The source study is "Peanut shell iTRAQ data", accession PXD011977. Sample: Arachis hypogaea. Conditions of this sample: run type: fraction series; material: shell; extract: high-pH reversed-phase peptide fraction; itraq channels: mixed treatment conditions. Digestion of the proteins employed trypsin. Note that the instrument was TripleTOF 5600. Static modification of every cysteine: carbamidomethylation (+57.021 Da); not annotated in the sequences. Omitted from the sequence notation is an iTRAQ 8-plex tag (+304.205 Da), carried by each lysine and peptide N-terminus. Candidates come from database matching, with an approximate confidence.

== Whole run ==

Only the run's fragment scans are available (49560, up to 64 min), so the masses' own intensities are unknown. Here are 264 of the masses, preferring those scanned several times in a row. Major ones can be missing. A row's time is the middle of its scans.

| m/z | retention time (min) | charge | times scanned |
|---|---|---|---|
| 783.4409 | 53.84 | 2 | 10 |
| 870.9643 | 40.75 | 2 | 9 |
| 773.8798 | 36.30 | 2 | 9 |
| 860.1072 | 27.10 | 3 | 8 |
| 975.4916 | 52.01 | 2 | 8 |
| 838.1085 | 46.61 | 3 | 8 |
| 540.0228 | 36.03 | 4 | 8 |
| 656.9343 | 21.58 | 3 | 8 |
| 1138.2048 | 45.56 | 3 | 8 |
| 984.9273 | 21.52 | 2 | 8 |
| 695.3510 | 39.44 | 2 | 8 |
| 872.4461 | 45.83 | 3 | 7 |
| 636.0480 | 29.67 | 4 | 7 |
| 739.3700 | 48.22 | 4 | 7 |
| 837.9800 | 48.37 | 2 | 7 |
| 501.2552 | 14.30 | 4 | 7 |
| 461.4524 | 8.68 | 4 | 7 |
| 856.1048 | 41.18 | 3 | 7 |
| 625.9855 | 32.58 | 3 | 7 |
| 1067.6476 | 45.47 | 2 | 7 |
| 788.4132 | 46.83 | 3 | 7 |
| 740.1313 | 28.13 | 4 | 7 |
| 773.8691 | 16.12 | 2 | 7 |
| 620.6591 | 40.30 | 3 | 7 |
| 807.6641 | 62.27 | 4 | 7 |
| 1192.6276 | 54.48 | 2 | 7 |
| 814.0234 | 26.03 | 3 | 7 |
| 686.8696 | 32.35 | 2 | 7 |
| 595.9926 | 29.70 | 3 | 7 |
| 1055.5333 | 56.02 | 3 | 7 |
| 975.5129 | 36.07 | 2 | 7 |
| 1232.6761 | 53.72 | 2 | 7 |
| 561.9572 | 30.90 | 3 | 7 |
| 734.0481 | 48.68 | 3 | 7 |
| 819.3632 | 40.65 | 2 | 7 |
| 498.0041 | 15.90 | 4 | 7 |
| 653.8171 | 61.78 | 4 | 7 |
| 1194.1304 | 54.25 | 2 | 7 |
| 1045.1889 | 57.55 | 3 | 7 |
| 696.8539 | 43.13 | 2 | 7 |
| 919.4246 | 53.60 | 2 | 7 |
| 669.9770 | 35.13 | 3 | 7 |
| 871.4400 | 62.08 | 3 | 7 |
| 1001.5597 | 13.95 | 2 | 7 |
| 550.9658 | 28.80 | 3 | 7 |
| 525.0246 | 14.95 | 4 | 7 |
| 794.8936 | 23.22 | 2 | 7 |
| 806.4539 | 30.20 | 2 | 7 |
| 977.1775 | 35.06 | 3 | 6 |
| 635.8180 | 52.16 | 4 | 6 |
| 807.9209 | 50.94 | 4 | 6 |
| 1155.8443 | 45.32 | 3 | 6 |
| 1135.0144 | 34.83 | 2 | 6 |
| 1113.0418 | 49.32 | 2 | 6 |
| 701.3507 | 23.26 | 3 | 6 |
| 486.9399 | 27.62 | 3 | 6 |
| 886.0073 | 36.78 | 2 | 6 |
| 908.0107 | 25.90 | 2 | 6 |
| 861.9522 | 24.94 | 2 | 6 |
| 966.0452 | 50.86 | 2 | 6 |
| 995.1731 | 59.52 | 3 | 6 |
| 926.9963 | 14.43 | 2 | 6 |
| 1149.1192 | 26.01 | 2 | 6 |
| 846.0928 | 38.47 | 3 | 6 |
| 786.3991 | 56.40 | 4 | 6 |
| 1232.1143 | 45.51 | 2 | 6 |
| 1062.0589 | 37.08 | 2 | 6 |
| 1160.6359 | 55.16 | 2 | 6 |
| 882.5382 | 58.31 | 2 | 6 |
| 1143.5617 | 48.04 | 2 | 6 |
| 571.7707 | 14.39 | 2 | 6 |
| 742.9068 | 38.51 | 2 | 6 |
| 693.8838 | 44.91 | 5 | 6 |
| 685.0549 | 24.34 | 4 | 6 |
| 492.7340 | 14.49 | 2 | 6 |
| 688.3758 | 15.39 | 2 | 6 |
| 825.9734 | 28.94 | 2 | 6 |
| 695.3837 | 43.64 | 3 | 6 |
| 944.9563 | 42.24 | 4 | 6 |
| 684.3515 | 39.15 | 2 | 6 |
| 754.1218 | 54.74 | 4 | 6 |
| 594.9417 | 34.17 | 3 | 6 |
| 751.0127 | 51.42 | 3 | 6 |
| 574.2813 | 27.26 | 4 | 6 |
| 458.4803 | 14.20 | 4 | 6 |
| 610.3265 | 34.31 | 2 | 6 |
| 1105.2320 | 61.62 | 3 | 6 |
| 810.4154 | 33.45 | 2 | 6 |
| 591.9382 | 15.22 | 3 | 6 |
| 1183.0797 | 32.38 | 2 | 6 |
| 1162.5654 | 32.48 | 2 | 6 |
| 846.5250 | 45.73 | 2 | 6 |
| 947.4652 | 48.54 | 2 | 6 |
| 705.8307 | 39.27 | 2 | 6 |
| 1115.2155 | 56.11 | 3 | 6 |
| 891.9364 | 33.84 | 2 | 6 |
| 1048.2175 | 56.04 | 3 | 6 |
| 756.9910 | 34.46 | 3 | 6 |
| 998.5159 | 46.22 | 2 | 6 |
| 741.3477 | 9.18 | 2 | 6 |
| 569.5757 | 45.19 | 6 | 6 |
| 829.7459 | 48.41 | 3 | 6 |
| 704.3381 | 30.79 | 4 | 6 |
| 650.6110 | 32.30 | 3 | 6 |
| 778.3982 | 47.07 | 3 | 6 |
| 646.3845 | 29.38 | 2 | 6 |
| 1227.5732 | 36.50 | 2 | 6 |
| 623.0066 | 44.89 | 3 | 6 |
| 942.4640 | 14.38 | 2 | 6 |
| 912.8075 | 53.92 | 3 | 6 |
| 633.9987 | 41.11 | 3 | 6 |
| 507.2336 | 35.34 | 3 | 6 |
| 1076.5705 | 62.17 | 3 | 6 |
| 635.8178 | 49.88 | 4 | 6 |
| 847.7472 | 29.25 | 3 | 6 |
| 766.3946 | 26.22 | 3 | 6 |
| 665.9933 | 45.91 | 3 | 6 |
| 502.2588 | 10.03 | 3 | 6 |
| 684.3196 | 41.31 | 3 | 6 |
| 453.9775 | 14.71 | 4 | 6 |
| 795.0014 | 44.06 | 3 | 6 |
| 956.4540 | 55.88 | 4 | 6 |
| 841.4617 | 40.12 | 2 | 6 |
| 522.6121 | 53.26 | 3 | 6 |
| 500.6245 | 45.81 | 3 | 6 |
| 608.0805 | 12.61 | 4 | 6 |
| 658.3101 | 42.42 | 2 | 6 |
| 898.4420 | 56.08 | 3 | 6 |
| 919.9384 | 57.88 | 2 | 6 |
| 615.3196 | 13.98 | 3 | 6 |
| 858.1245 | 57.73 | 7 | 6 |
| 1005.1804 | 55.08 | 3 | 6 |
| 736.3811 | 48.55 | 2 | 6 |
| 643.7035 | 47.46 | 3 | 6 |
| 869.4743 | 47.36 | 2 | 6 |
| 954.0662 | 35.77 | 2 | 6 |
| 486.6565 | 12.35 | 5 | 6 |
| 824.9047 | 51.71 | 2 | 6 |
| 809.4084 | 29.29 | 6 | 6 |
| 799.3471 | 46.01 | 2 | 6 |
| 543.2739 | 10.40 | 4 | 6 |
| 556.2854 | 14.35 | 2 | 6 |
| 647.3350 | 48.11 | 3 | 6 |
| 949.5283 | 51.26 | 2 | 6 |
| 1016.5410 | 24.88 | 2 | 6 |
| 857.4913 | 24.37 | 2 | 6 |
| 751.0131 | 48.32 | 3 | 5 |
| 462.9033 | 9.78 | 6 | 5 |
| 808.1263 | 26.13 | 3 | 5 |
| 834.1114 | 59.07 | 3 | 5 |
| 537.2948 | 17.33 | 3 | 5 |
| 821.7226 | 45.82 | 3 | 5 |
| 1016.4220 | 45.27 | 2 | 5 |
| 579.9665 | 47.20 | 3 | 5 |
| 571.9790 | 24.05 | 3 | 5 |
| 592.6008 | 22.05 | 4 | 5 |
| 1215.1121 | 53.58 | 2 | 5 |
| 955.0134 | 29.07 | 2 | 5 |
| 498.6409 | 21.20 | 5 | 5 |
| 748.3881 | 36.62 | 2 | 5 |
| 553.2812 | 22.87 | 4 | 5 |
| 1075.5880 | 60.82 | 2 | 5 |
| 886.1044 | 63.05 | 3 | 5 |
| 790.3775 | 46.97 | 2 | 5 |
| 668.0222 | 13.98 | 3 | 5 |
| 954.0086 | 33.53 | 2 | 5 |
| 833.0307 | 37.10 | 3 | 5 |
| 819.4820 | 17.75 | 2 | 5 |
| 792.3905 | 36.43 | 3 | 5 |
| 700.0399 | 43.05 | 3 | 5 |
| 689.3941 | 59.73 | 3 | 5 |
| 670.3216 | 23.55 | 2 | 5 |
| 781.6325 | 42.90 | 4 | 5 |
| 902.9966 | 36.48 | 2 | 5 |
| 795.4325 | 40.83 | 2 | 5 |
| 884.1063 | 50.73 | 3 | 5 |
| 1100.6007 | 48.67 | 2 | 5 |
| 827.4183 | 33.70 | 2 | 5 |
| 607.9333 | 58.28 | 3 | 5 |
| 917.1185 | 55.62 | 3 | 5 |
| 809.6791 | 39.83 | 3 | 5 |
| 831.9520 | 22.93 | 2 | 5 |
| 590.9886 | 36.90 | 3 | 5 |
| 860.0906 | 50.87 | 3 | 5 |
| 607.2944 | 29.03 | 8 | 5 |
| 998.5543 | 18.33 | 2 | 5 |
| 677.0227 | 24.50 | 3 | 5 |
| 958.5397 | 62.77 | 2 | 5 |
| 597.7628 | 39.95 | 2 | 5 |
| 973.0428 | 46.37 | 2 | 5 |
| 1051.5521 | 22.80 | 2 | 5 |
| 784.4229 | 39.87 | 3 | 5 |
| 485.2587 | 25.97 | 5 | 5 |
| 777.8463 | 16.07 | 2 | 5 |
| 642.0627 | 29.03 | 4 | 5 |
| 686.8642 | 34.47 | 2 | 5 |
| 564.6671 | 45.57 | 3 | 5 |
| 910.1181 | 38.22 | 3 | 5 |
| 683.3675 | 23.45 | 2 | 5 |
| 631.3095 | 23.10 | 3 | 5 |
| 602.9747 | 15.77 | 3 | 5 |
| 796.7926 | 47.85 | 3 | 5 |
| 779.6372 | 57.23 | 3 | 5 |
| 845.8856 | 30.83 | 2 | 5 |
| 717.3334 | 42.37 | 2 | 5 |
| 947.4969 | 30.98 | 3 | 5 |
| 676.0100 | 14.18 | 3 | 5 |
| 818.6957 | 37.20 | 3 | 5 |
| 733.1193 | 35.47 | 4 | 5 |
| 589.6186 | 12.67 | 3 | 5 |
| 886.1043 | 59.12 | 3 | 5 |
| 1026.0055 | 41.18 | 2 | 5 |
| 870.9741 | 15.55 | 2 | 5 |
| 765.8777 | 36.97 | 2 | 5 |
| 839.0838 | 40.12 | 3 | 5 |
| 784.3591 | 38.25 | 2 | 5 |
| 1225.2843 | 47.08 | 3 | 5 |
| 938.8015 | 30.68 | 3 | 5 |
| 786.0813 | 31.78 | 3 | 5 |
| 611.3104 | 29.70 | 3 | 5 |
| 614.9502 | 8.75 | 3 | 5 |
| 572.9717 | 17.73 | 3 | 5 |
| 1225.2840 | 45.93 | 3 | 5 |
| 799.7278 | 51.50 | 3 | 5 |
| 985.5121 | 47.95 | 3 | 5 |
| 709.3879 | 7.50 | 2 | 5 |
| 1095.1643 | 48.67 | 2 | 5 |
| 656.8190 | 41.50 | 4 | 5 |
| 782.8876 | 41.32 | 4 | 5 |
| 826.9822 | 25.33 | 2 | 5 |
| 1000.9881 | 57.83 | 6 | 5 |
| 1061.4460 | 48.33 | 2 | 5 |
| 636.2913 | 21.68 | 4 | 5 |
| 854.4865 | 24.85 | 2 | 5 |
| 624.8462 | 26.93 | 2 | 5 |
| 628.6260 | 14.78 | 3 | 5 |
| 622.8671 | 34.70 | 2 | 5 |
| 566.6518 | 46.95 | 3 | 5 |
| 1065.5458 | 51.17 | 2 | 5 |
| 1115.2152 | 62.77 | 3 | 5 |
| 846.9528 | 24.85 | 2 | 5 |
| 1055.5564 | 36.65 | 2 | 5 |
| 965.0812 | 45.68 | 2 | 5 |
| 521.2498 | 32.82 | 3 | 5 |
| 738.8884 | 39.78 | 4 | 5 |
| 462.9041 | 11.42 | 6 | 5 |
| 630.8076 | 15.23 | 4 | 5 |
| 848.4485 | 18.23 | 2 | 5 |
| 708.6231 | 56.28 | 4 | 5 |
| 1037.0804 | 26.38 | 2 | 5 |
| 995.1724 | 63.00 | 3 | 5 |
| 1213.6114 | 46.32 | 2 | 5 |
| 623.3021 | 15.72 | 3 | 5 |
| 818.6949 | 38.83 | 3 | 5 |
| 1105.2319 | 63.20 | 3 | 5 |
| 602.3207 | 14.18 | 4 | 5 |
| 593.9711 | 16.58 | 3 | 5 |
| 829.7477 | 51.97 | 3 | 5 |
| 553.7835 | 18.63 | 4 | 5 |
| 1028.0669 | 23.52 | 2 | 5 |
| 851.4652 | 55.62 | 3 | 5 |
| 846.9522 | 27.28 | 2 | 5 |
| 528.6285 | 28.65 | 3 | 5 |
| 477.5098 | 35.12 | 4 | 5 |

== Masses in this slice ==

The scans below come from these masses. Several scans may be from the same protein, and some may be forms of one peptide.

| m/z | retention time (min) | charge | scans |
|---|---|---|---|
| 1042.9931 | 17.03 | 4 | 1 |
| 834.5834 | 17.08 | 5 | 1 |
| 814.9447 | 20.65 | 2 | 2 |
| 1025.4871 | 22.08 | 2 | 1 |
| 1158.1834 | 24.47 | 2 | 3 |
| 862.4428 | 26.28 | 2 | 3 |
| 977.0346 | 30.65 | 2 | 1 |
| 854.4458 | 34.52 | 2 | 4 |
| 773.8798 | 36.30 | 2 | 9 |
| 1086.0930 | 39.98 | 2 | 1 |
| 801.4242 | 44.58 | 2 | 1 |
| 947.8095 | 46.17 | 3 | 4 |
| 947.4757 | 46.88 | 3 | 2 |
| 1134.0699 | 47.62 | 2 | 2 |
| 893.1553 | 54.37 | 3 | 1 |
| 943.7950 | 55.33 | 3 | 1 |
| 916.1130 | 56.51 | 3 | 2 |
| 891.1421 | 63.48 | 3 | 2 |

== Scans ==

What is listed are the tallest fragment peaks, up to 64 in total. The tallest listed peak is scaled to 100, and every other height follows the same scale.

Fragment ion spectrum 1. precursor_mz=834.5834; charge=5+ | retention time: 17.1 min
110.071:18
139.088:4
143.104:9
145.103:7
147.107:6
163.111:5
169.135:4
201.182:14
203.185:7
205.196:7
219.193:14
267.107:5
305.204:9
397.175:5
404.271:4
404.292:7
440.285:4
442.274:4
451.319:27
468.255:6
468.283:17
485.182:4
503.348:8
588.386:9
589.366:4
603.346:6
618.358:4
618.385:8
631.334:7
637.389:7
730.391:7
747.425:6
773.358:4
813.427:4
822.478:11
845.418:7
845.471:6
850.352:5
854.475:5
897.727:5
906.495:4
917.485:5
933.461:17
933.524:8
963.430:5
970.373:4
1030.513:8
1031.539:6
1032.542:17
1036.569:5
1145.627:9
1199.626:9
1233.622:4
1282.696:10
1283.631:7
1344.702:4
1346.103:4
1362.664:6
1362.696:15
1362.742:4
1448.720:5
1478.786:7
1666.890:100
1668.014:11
Peak assignments:
110.071: H immonium
404.271: b1
451.319: y1
485.182: internal PEEE
503.348: b2
588.386: y2
618.385: b3
747.425: b4
854.475: y4
897.727: y19+++
917.485: b14++
933.461: b6
1032.542: b7
1145.627: b8
1282.696: b9
1283.631: y8
1346.103: y19++
1478.786: b11
Possible sequences:
- VVDEGEVLHPVPEEEHEVEEYHDAQDEHHK [fairly confident]
From: Uncharacterized protein (Ahy_B08g093649, A0A444Y6K0)

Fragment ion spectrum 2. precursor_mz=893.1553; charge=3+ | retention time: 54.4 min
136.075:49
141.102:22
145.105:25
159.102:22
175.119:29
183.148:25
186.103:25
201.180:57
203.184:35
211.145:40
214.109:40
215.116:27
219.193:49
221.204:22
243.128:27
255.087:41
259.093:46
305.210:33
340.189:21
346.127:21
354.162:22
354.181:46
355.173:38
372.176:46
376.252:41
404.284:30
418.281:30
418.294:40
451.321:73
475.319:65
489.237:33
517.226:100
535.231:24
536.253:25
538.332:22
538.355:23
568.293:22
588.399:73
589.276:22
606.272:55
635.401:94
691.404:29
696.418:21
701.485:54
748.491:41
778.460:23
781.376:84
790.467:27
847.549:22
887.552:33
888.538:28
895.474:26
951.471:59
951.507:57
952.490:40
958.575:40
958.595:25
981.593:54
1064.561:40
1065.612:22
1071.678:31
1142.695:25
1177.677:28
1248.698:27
Peak assignments:
305.210: whole tag
346.127: internal SEE
376.252: b1
451.321: y1
475.319: b2
538.332: y7++
538.355: y2
588.399: b3
635.401: y3
701.485: b4
748.491: y4
847.549: y5
887.552: b6
951.507: y15-H2O++
958.595: b7
1071.678: b8
1142.695: b9
Possible sequences:
- AVILGEALASEEDDLVLPSK [confident]
From: acetate--CoA ligase (Ahy_B06g084373, A0A444YRQ4)

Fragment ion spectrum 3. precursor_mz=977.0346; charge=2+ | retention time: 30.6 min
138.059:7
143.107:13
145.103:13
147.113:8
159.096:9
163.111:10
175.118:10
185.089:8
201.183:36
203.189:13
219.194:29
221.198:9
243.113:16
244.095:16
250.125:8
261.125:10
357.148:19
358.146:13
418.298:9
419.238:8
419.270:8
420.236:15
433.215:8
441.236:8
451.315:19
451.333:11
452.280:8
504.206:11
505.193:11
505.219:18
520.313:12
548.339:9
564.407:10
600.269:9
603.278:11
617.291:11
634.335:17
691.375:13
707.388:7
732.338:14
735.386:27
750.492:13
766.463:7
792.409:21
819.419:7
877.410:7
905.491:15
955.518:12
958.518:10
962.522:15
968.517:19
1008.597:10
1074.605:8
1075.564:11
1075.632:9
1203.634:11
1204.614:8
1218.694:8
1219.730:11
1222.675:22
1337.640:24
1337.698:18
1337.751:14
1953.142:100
Peak assignments:
159.096: W immonium
419.270: b1
451.315: y1
520.313: b2
564.407: y2
634.335: b3
735.386: b4
750.492: y3
968.517: parent-NH3++
1008.597: y5
1074.605: b7
1203.634: b8
1218.694: y7
1953.142: parent
Possible sequences:
- NTNTPIEEWLK [confident]
From: Dienelactone hydrolase domain-containing protein (Ahy_B01g055833, A0A445AX91)

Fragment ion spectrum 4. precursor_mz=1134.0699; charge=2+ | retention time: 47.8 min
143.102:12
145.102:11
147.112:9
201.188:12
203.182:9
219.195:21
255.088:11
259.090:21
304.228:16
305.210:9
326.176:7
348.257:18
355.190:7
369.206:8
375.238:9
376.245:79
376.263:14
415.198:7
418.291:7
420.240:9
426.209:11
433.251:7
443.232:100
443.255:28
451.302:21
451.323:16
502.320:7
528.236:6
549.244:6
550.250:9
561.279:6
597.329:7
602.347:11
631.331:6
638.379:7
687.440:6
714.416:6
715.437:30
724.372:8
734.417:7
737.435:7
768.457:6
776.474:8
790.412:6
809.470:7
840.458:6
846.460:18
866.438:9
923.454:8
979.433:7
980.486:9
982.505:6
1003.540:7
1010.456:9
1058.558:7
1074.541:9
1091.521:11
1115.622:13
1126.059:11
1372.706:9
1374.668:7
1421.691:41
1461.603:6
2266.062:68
Peak assignments:
305.210: whole tag
348.257: a1
376.245: b1
426.209: y4-NH3
443.232: y4
602.347: b3
687.440: a4
715.437: b4
846.460: b5
923.454: y8
1010.456: y9
1421.691: y13
Possible sequences:
- APEIMPSINSFFADPNRG [fairly confident]
From: NADH-ubiquinone reductase complex 1 MLRQ subunit (Ahy_A05g022368, A0A445D0J2)

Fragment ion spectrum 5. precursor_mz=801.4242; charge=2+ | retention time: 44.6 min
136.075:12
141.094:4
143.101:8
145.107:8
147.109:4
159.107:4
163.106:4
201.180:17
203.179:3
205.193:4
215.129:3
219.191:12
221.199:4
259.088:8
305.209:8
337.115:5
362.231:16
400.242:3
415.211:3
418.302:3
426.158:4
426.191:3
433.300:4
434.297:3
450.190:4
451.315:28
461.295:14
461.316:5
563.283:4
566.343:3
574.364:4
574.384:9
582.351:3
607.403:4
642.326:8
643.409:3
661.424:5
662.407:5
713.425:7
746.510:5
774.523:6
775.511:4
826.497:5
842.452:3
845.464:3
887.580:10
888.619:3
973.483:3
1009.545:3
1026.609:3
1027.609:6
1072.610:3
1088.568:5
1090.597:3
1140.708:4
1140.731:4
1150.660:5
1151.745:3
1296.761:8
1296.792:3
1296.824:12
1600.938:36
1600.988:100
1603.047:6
Peak assignments: nothing assigned
Possible sequences: no confident match

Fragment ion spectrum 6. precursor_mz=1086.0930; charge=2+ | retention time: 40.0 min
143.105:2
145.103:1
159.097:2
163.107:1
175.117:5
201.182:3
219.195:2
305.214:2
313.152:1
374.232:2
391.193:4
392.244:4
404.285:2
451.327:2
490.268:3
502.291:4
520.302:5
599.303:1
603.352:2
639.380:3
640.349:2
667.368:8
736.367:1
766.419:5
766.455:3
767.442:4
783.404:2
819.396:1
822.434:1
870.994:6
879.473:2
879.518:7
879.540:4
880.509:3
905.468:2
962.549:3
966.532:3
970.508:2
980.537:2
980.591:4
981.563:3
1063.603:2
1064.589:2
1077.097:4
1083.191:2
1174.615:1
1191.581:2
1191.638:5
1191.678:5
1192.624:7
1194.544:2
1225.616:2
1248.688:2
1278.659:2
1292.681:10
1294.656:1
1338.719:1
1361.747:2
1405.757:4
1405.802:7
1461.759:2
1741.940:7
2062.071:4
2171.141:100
Peak assignments:
175.117: y1
305.214: whole tag
313.152: internal PQS
391.193: y3
392.244: b1
490.268: y4
502.291: b2-H2O
520.302: b2
603.352: y5
639.380: a3
667.368: b3
766.455: b4
879.473: y7
879.518: b5
880.509: b5 isotope
962.549: b6-H2O
966.532: y8
980.591: b6
1077.097: parent-H2O++
1174.615: y10-NH3
1191.638: y10
1192.624: y10 isotope
1292.681: b9
1405.757: y12
Possible sequences:
- SQFVLTPQSYLIVSER [confident]
From: Peptidase A1 domain-containing protein (Ahy_Scaffold5g107794, A0A444WQ69)

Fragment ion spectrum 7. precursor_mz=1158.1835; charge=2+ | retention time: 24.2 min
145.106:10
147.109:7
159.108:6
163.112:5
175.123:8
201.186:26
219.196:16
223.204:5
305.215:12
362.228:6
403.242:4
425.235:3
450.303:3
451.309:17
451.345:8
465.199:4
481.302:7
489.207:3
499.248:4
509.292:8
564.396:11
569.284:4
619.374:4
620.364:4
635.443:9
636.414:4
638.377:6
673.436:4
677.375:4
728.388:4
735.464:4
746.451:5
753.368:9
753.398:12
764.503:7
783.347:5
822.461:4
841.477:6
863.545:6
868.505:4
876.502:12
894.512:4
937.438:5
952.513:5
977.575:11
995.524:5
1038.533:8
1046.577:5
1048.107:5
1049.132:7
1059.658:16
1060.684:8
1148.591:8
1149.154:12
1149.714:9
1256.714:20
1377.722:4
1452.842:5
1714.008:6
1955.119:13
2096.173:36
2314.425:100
Peak assignments:
305.215: whole tag
362.228: b1
425.235: internal PVVE
451.309: y1
481.302: a2
509.292: b2
564.396: y2
619.374: internal DAK
620.364: b6-NH3++
635.443: y3
677.375: b7++
746.451: y4-H2O
753.368: b4
764.503: y4
863.545: y5
876.502: b11++
977.575: y12++
1059.658: y7
1149.154: parent-H2O++
1149.714: parent-NH3++
1256.714: b6
1452.842: b8
Possible sequences:
- GFEDAKPVVEALK [confident]
From: Dienelactone hydrolase domain-containing protein (Ahy_B01g055833, A0A445AX91)

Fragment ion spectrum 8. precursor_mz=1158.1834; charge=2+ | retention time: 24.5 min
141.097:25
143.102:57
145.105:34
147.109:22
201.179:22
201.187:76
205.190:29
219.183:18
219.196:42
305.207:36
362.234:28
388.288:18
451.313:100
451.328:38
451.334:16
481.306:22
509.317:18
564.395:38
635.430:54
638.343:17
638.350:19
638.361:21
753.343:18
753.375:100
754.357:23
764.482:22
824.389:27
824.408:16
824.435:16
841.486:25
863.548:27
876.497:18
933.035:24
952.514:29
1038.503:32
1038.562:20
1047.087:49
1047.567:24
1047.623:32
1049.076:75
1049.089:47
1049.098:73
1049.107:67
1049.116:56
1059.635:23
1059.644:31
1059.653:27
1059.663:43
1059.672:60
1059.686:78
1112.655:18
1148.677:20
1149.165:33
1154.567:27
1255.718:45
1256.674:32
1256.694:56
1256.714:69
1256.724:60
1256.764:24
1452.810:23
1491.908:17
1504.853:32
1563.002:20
The same precursor as scan 7 and at about the same time. Recurring here: that scan's b4, b6, b11++, y1, y2, y3, y5 and y7.
Peak assignments:
305.207: whole tag
362.234: b1
451.313: y1
481.306: a2
564.395: y2
635.430: y3
638.343: b3
753.375: b4
764.482: y4
824.408: b5
863.548: y5
876.497: b11++
933.035: b12++
1059.672: y7
1149.165: parent-H2O++
1256.714: b6
1452.810: b8
1563.002: y9
Possible sequences:
- GFEDAKPVVEALK [confident]
From: Dienelactone hydrolase domain-containing protein (Ahy_B01g055833, A0A445AX91)

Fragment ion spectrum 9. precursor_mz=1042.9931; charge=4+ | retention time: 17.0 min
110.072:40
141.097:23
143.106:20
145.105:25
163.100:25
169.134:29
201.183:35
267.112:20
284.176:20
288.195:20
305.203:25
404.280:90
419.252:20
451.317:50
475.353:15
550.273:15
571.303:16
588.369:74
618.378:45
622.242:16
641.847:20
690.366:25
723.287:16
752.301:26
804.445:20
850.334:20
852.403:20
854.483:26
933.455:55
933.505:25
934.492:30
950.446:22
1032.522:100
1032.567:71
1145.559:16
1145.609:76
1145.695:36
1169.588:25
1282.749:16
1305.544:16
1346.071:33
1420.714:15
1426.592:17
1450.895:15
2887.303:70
The same neutral mass as scan 1, in a different charge state and at about the same time. Shared peaks include scan 1's b1, b3, b8, y1 and y4.
Peak assignments:
110.072: H immonium
267.112: internal EH
404.280: b1
451.317: y1
475.353: a2
588.369: y2
618.378: b3
622.242: internal PEEEH
641.847: b9++
690.366: b10++
804.445: b5
854.483: y4
933.505: b6
1032.567: b7
1145.609: b8
1346.071: y19++
1420.714: y9
2887.303: y21
Possible sequences:
- VVDEGEVLHPVPEEEHEVEEYHDAQDEHHK [fairly confident]
From: Uncharacterized protein (Ahy_B08g093649, A0A444Y6K0)

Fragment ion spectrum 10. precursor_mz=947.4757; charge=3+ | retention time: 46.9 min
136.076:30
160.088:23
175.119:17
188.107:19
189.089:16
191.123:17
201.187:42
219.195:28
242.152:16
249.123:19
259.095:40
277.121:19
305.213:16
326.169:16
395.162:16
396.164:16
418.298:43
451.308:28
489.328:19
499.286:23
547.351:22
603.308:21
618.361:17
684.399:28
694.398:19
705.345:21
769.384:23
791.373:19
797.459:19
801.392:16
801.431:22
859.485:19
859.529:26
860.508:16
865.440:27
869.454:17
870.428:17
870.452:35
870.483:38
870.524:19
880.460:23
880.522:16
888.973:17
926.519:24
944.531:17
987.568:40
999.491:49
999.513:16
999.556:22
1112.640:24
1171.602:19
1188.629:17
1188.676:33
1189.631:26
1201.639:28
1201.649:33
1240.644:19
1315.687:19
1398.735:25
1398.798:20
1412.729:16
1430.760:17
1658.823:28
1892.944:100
Peak assignments:
175.119: y1
305.213: whole tag
418.298: b1
499.286: b6++
603.308: y5
684.399: b3
870.483: y8
926.519: b5
999.513: y9
1201.649: b8
1240.644: y12
Possible sequences:
- LEHLEAFGIDGNGALEGPIEEVAR [confident]
From: 5'-nucleotidase domain-containing protein (Ahy_A01g000554, A0A445EKR7)

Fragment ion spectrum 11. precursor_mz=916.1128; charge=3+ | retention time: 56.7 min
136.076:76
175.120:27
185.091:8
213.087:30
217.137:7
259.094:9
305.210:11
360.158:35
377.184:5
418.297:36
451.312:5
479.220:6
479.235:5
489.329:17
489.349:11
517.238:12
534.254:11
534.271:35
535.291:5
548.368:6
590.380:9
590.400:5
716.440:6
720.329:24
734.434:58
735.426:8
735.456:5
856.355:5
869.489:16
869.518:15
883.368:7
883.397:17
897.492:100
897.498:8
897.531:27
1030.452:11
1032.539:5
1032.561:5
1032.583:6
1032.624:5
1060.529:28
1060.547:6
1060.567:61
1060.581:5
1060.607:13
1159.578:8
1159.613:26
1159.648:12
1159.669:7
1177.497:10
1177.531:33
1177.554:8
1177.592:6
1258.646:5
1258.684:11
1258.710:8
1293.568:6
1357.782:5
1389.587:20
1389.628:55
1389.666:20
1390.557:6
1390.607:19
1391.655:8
Peak assignments:
136.076: Y immonium
175.120: y1
185.091: internal PD-CO
213.087: internal PD
305.210: whole tag
360.158: internal PDF
418.297: b1
489.329: b2
517.238: y4-NH3
534.271: y4
590.380: b3
716.440: b5-H2O
720.329: y6
734.434: b5
735.426: b5 isotope
883.397: y7
897.498: b6
1030.452: y8
1032.561: a7
1060.567: b7
1159.613: b8
1177.531: y9
1258.710: b9
1357.782: b10
1389.628: y11
Possible sequences:
- IATSGYYVVVPDFFYGEPFDR [confident]
From: a variant or close relative of Dienelactone hydrolase domain-containing protein (Ahy_B01g055833, A0A445AX91)

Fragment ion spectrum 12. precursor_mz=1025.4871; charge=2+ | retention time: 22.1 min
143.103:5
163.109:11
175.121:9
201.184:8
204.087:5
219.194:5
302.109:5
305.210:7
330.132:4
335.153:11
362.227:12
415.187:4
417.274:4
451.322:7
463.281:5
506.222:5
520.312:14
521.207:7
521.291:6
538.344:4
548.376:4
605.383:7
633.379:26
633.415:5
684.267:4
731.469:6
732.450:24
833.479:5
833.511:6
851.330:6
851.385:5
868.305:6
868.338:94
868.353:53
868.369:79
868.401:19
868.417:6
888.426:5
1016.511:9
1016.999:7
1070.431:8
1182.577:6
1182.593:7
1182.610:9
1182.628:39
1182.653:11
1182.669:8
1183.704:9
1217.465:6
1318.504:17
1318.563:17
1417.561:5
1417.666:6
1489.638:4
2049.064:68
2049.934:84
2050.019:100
Peak assignments:
175.121: y1
305.210: whole tag
335.153: y2
362.227: b1
463.281: b2
520.312: b3
521.207: y4
605.383: a4
633.379: b4
684.267: y5
732.450: b5
833.511: b6
851.330: y7-NH3
868.369: y7
1016.511: parent-H2O++
1016.999: parent-NH3++
1070.431: y9
1182.628: b9
1217.465: y10
1318.563: y11
1417.561: y12
Possible sequences:
- GTGLVTFSDPSYGECR [confident]
From: glucan endo-1,3-beta-D-glucosidase (Ahy_A07g034899, A0A445CDA5)

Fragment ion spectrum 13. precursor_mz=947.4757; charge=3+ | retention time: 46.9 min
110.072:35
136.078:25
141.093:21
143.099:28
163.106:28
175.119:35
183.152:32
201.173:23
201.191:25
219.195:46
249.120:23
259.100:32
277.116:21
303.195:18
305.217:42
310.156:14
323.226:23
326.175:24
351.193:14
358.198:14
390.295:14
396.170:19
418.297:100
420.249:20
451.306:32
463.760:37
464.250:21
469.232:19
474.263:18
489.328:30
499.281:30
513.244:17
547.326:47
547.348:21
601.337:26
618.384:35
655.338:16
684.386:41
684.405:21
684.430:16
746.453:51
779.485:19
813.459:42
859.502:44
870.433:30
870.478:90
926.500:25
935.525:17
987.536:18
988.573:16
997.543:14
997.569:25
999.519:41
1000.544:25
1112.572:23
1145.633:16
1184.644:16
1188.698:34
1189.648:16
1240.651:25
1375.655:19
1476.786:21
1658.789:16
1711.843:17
Same precursor as scan 10 and at about the same time. The peaks in common include that scan's b1, b3, b5, b6++, y1, y8, y9 and y12.
Peak assignments:
110.072: H immonium
175.119: y1
305.217: whole tag
390.295: a1
418.297: b1
463.760: b5++
469.232: internal PIEE
474.263: y4
499.281: b6++
547.348: b2
601.337: b8++
684.405: b3
779.485: b4-H2O
813.459: y7
870.478: y8
926.500: b5
997.569: b6
999.519: y9
1112.572: y10
1240.651: y12
1711.843: b14-NH3
Possible sequences:
- LEHLEAFGIDGNGALEGPIEEVAR [confident]
From: 5'-nucleotidase domain-containing protein (Ahy_A01g000554, A0A445EKR7)

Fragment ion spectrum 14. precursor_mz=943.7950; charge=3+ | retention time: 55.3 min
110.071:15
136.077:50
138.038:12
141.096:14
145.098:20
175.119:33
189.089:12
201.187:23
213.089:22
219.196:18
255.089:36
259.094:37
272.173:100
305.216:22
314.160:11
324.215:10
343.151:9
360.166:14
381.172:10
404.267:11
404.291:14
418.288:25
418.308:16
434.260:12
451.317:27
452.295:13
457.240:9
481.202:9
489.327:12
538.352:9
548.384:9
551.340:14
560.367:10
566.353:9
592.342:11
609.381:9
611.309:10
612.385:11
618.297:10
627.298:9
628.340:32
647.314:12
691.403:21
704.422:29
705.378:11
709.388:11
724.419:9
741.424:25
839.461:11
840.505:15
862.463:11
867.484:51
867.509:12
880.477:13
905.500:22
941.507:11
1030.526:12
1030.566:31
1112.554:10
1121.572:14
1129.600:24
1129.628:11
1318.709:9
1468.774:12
Peak assignments:
136.077: Y immonium
175.119: y1
272.173: y2
305.216: whole tag
418.288: b1
489.327: b2
560.367: b3
647.314: y5
704.422: b5
867.484: b6
1030.566: b7
1129.628: b8
Possible sequences:
- IAASGYYVVVPDFFYGEPYDPR [fairly confident]
From: Dienelactone hydrolase domain-containing protein (Ahy_B01g055833, A0A445AX91)

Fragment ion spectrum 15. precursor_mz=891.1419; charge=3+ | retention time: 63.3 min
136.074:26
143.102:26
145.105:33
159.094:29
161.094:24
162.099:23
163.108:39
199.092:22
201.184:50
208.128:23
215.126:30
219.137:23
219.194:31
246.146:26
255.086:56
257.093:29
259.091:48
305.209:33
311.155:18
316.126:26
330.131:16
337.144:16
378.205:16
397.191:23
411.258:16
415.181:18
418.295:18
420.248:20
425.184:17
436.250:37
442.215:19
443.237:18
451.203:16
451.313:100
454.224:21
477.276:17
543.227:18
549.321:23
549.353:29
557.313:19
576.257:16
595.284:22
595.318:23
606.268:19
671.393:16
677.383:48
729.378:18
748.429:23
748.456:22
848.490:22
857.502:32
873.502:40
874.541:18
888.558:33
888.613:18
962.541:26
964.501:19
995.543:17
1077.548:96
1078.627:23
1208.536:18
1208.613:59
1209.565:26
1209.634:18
Peak assignments:
136.074: Y immonium
305.209: whole tag
330.131: internal VDD
436.250: b1
451.313: y1
549.353: b2
677.383: b3
748.429: b4
888.558: y5
962.541: b6
1077.548: b7
1208.613: b8
1209.634: b8 isotope
Possible sequences:
- MIQAVDDMLAYDIPNLLK [confident]
From: EH domain-containing protein (Ahy_B07g088716, A0A444YFA5)

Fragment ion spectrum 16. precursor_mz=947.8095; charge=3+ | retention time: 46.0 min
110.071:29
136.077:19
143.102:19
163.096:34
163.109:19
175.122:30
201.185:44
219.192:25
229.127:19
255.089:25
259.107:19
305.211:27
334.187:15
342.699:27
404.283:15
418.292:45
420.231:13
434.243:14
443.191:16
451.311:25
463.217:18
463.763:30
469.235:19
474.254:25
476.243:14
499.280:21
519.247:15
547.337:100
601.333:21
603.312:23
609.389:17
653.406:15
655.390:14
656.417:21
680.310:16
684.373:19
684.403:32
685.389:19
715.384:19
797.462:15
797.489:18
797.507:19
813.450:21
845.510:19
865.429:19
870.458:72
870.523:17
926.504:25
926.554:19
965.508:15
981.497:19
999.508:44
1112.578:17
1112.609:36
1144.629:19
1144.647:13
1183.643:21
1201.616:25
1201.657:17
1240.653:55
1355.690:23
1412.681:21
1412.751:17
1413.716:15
Compared with scan 10, the neutral mass is about 1.00 Da heavier. Shared peaks include scan 10's b3, b5, b6++, b8, y1, y5, y9 and y12.
Peak assignments:
110.071: H immonium
175.122: y1
229.127: y2-NH3
305.211: whole tag
342.699: b3++
418.292: b1
463.763: b5++
469.235: internal PIEE
474.254: y4
499.280: b6++
547.337: b2
601.333: b8++
603.312: y5
656.417: a3
684.403: b3
715.384: b10++
797.489: b4
813.450: y7
865.429: b14++
870.458: y8
926.504: b5
981.497: y9-H2O
999.508: y9
1112.609: y10
1144.629: b7
1183.643: y11
1201.657: b8
1240.653: y12
1355.690: y13
1412.681: y14
Possible sequences:
- LEHLEAFGIDGN[+0.9840]GALEGPIEEVAR [confident]
From: 5'-nucleotidase domain-containing protein (Ahy_A01g000554, A0A445EKR7)

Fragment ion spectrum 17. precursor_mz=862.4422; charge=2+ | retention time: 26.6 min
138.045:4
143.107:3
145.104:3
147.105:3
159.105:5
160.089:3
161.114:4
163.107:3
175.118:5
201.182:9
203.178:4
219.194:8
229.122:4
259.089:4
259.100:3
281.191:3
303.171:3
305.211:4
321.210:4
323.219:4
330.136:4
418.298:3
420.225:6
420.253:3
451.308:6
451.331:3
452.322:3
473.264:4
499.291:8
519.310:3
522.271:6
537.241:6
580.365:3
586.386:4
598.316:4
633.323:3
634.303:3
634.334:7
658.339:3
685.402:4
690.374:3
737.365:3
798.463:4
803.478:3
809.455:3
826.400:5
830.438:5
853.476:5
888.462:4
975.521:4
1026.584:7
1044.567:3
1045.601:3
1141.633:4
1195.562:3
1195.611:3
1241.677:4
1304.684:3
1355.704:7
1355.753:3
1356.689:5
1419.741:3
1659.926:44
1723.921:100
Peak assignments:
175.118: y1
305.211: whole tag
519.310: b2
537.241: y5
634.334: b3
685.402: y7-CH4SO
975.521: b6
1026.584: y10-CH4SO
1141.633: y11-CH4SO
1304.684: y12
1723.921: parent
Possible sequences:
- DVDEVLLVGGM[+15.9949]TR [fairly confident]
From: Heat shock 70 kDa protein, mitochondrial (Ahy_A10g050887, A0A445BAR6)

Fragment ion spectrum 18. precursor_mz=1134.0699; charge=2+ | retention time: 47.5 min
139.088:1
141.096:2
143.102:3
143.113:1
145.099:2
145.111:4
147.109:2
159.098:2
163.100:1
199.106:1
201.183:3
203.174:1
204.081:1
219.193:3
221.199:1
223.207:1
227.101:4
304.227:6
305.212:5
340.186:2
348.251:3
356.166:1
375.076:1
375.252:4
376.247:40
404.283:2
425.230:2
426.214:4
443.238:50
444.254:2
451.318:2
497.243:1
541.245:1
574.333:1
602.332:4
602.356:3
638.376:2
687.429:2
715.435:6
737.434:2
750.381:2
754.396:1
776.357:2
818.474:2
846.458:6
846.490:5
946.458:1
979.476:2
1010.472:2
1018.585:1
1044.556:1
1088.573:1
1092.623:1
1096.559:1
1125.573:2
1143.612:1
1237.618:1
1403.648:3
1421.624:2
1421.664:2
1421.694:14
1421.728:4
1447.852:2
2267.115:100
The same precursor as scan 4 and at about the same time. Recurring here: scan 4's b1, b3, b4, b5, y4, y9 and y13.
Peak assignments:
199.106: internal PE-CO
227.101: internal PE
305.212: whole tag
340.186: internal PEI
348.251: a1
376.247: b1
425.230: y4-H2O
426.214: y4-NH3
443.238: y4
497.243: y9-NH3++
541.245: y5-NH3
574.333: a3
602.356: b3
687.429: a4
715.435: b4
776.357: y7
818.474: a5
846.458: b5
946.458: y17++
1010.472: y9
1096.559: b17++
1125.573: parent-NH3++
1143.612: b8
1237.618: y11
1403.648: y13-H2O
1421.694: y13
Possible sequences:
- APEIMPSINSFFADPNRG [confident]
From: NADH-ubiquinone reductase complex 1 MLRQ subunit (Ahy_A05g022368, A0A445D0J2)

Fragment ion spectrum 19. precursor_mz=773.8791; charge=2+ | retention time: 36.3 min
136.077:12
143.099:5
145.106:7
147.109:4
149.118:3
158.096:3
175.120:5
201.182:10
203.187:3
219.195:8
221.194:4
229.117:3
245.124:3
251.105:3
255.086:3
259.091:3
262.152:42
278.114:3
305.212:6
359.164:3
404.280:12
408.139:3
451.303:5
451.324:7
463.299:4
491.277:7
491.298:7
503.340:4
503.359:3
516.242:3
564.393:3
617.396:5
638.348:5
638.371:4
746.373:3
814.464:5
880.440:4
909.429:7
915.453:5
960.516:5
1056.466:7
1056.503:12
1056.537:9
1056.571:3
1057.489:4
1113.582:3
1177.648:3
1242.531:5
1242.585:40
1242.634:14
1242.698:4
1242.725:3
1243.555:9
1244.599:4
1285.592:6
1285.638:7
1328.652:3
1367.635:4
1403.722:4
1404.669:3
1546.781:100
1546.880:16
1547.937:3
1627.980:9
Peak assignments:
136.077: Y immonium
158.096: y1-NH3
175.120: y1
245.124: y2-NH3
262.152: y2
305.212: whole tag
359.164: y3-H2O
463.299: a1
491.298: b1
516.242: y5-NH3
638.371: b2
746.373: y7
909.429: y8
915.453: b4
1056.503: y9
1057.489: y9 isotope
1113.582: b6
1285.638: b8
1546.781: parent
Possible sequences:
- WFYNVVGDSR [confident]
From: acetate--CoA ligase (Ahy_B06g084373, A0A444YRQ4)

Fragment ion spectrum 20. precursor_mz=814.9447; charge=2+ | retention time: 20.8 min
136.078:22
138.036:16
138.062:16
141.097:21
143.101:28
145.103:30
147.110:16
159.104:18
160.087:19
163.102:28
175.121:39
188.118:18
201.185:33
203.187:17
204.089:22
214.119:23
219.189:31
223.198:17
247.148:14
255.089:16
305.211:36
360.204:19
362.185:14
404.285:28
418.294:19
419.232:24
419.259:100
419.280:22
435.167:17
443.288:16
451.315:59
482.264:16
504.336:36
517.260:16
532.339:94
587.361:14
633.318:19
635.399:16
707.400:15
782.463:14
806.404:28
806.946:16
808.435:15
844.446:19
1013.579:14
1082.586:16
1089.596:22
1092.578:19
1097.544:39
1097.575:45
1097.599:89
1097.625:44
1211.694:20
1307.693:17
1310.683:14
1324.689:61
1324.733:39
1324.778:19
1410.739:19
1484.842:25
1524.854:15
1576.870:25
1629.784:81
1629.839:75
Peak assignments:
175.121: y1
305.211: whole tag
419.259: b1
482.264: internal PGVEV
504.336: a2
517.260: y4
532.339: b2
844.446: y7
1013.579: b7
1097.599: y10
Possible sequences:
- NIPGVEVVNVER [confident]
From: Large ribosomal subunit protein uL4 C-terminal domain-containing protein (Ahy_B02g059350, A0A445AGJ8)

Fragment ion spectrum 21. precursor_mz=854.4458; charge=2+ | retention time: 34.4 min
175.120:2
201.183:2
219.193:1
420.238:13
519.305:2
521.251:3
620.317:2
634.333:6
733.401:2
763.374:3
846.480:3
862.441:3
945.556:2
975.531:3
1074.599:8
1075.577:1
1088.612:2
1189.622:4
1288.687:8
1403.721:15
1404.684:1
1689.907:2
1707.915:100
Compared with scan 17, this peptide measures about 15.99 Da lighter. Recurring here: that scan's b2, b3, b6 and y1. Shifted by that mass: that scan's y5 to 521.251, y12 to 1288.687.
Peak assignments:
175.120: y1
420.238: b1
519.305: b2
521.251: y5
620.317: y6
634.333: b3
733.401: y7
763.374: b4
846.480: y8
862.441: b5
945.556: y9
975.531: b6
1074.599: y10
1088.612: b7
1189.622: y11
1288.687: y12
1707.915: parent
Possible sequences:
- DVDEVLLVGGMTR [confident]
From: Heat shock 70 kDa protein, mitochondrial (Ahy_A10g050887, A0A445BAR6)

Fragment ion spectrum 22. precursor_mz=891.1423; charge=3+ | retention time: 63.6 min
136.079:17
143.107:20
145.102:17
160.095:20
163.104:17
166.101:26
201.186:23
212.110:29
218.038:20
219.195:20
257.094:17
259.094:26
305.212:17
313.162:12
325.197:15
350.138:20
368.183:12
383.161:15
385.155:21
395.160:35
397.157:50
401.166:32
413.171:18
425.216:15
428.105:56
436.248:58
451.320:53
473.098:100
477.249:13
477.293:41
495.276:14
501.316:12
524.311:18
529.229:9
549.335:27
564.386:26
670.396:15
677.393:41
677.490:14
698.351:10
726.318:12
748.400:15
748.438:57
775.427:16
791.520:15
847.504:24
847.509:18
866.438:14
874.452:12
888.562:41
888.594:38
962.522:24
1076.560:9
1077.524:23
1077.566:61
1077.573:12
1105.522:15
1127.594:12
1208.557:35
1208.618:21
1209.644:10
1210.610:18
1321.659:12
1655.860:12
The same precursor as scan 15 and at about the same time. Shared peaks include that scan's b1, b3, b4, b6, b7, b8 and y1.
Peak assignments:
305.212: whole tag
350.138: internal AYD
401.166: internal AVDD
436.248: b1
451.320: y1
549.335: b2
564.386: y2
677.393: b3
677.490: y3
748.438: b4
791.520: y4
847.504: b5
888.594: y5
962.522: b6
1077.566: b7
1208.618: b8
1321.659: b9
Possible sequences:
- MIQAVDDMLAYDIPNLLK [confident]
From: EH domain-containing protein (Ahy_B07g088716, A0A444YFA5)

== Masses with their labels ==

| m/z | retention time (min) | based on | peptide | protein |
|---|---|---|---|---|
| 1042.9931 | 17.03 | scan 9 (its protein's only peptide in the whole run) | VVDEGEVLHPVPEEEHEVEEYHDAQDEHHK | Uncharacterized protein (A0A444Y6K0) (rests on one peptide) |
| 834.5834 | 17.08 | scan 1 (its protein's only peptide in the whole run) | VVDEGEVLHPVPEEEHEVEEYHDAQDEHHK | Uncharacterized protein (A0A444Y6K0) (rests on one peptide) |
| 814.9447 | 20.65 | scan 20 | NIPGVEVVNVER | Large ribosomal subunit protein uL4 C-terminal domain-containing protein (A0A445AGJ8) |
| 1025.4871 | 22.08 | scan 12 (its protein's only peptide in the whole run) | GTGLVTFSDPSYGECR | glucan endo-1,3-beta-D-glucosidase (A0A445CDA5) (rests on one peptide) |
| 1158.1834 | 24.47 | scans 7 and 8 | GFEDAKPVVEALK | Dienelactone hydrolase domain-containing protein (A0A445AX91) |
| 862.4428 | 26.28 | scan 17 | DVDEVLLVGGM[+15.9949]TR | Heat shock 70 kDa protein, mitochondrial (A0A445BAR6) |
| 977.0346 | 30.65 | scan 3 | NTNTPIEEWLK | Dienelactone hydrolase domain-containing protein (A0A445AX91) |
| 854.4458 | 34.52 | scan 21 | DVDEVLLVGGMTR | Heat shock 70 kDa protein, mitochondrial (A0A445BAR6) |
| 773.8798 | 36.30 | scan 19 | WFYNVVGDSR | acetate--CoA ligase (A0A444YRQ4) |
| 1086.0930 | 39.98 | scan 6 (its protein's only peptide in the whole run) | SQFVLTPQSYLIVSER | Peptidase A1 domain-containing protein (A0A444WQ69) (rests on one peptide) |
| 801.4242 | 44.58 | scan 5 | not assigned | - |
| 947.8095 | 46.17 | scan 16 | LEHLEAFGIDGN[+0.9840]GALEGPIEEVAR | 5'-nucleotidase domain-containing protein (A0A445EKR7) |
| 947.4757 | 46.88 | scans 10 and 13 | LEHLEAFGIDGNGALEGPIEEVAR | 5'-nucleotidase domain-containing protein (A0A445EKR7) |
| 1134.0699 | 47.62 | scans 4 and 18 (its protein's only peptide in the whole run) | APEIMPSINSFFADPNRG | NADH-ubiquinone reductase complex 1 MLRQ subunit (A0A445D0J2) (rests on one peptide) |
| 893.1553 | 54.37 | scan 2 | AVILGEALASEEDDLVLPSK | acetate--CoA ligase (A0A444YRQ4) |
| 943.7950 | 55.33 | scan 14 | IAASGYYVVVPDFFYGEPYDPR | Dienelactone hydrolase domain-containing protein (A0A445AX91) |
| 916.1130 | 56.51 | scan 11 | IATSGYYVVVPDFFYGEPFDR | a variant or close relative of Dienelactone hydrolase domain-containing protein (A0A445AX91) |
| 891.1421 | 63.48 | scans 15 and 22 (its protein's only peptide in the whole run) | MIQAVDDMLAYDIPNLLK | EH domain-containing protein (A0A444YFA5) (rests on one peptide) |

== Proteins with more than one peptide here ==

- Scans 2 and 19: 2 peptides of acetate--CoA ligase (Ahy_B06g084373, A0A444YRQ4). These scans cover residues 92-111 and 642-651 of its 892 residues.
- Scans 3, 7, 8, 11 and 14: 4 peptides of Dienelactone hydrolase domain-containing protein (Ahy_B01g055833, A0A445AX91) or of its close relatives.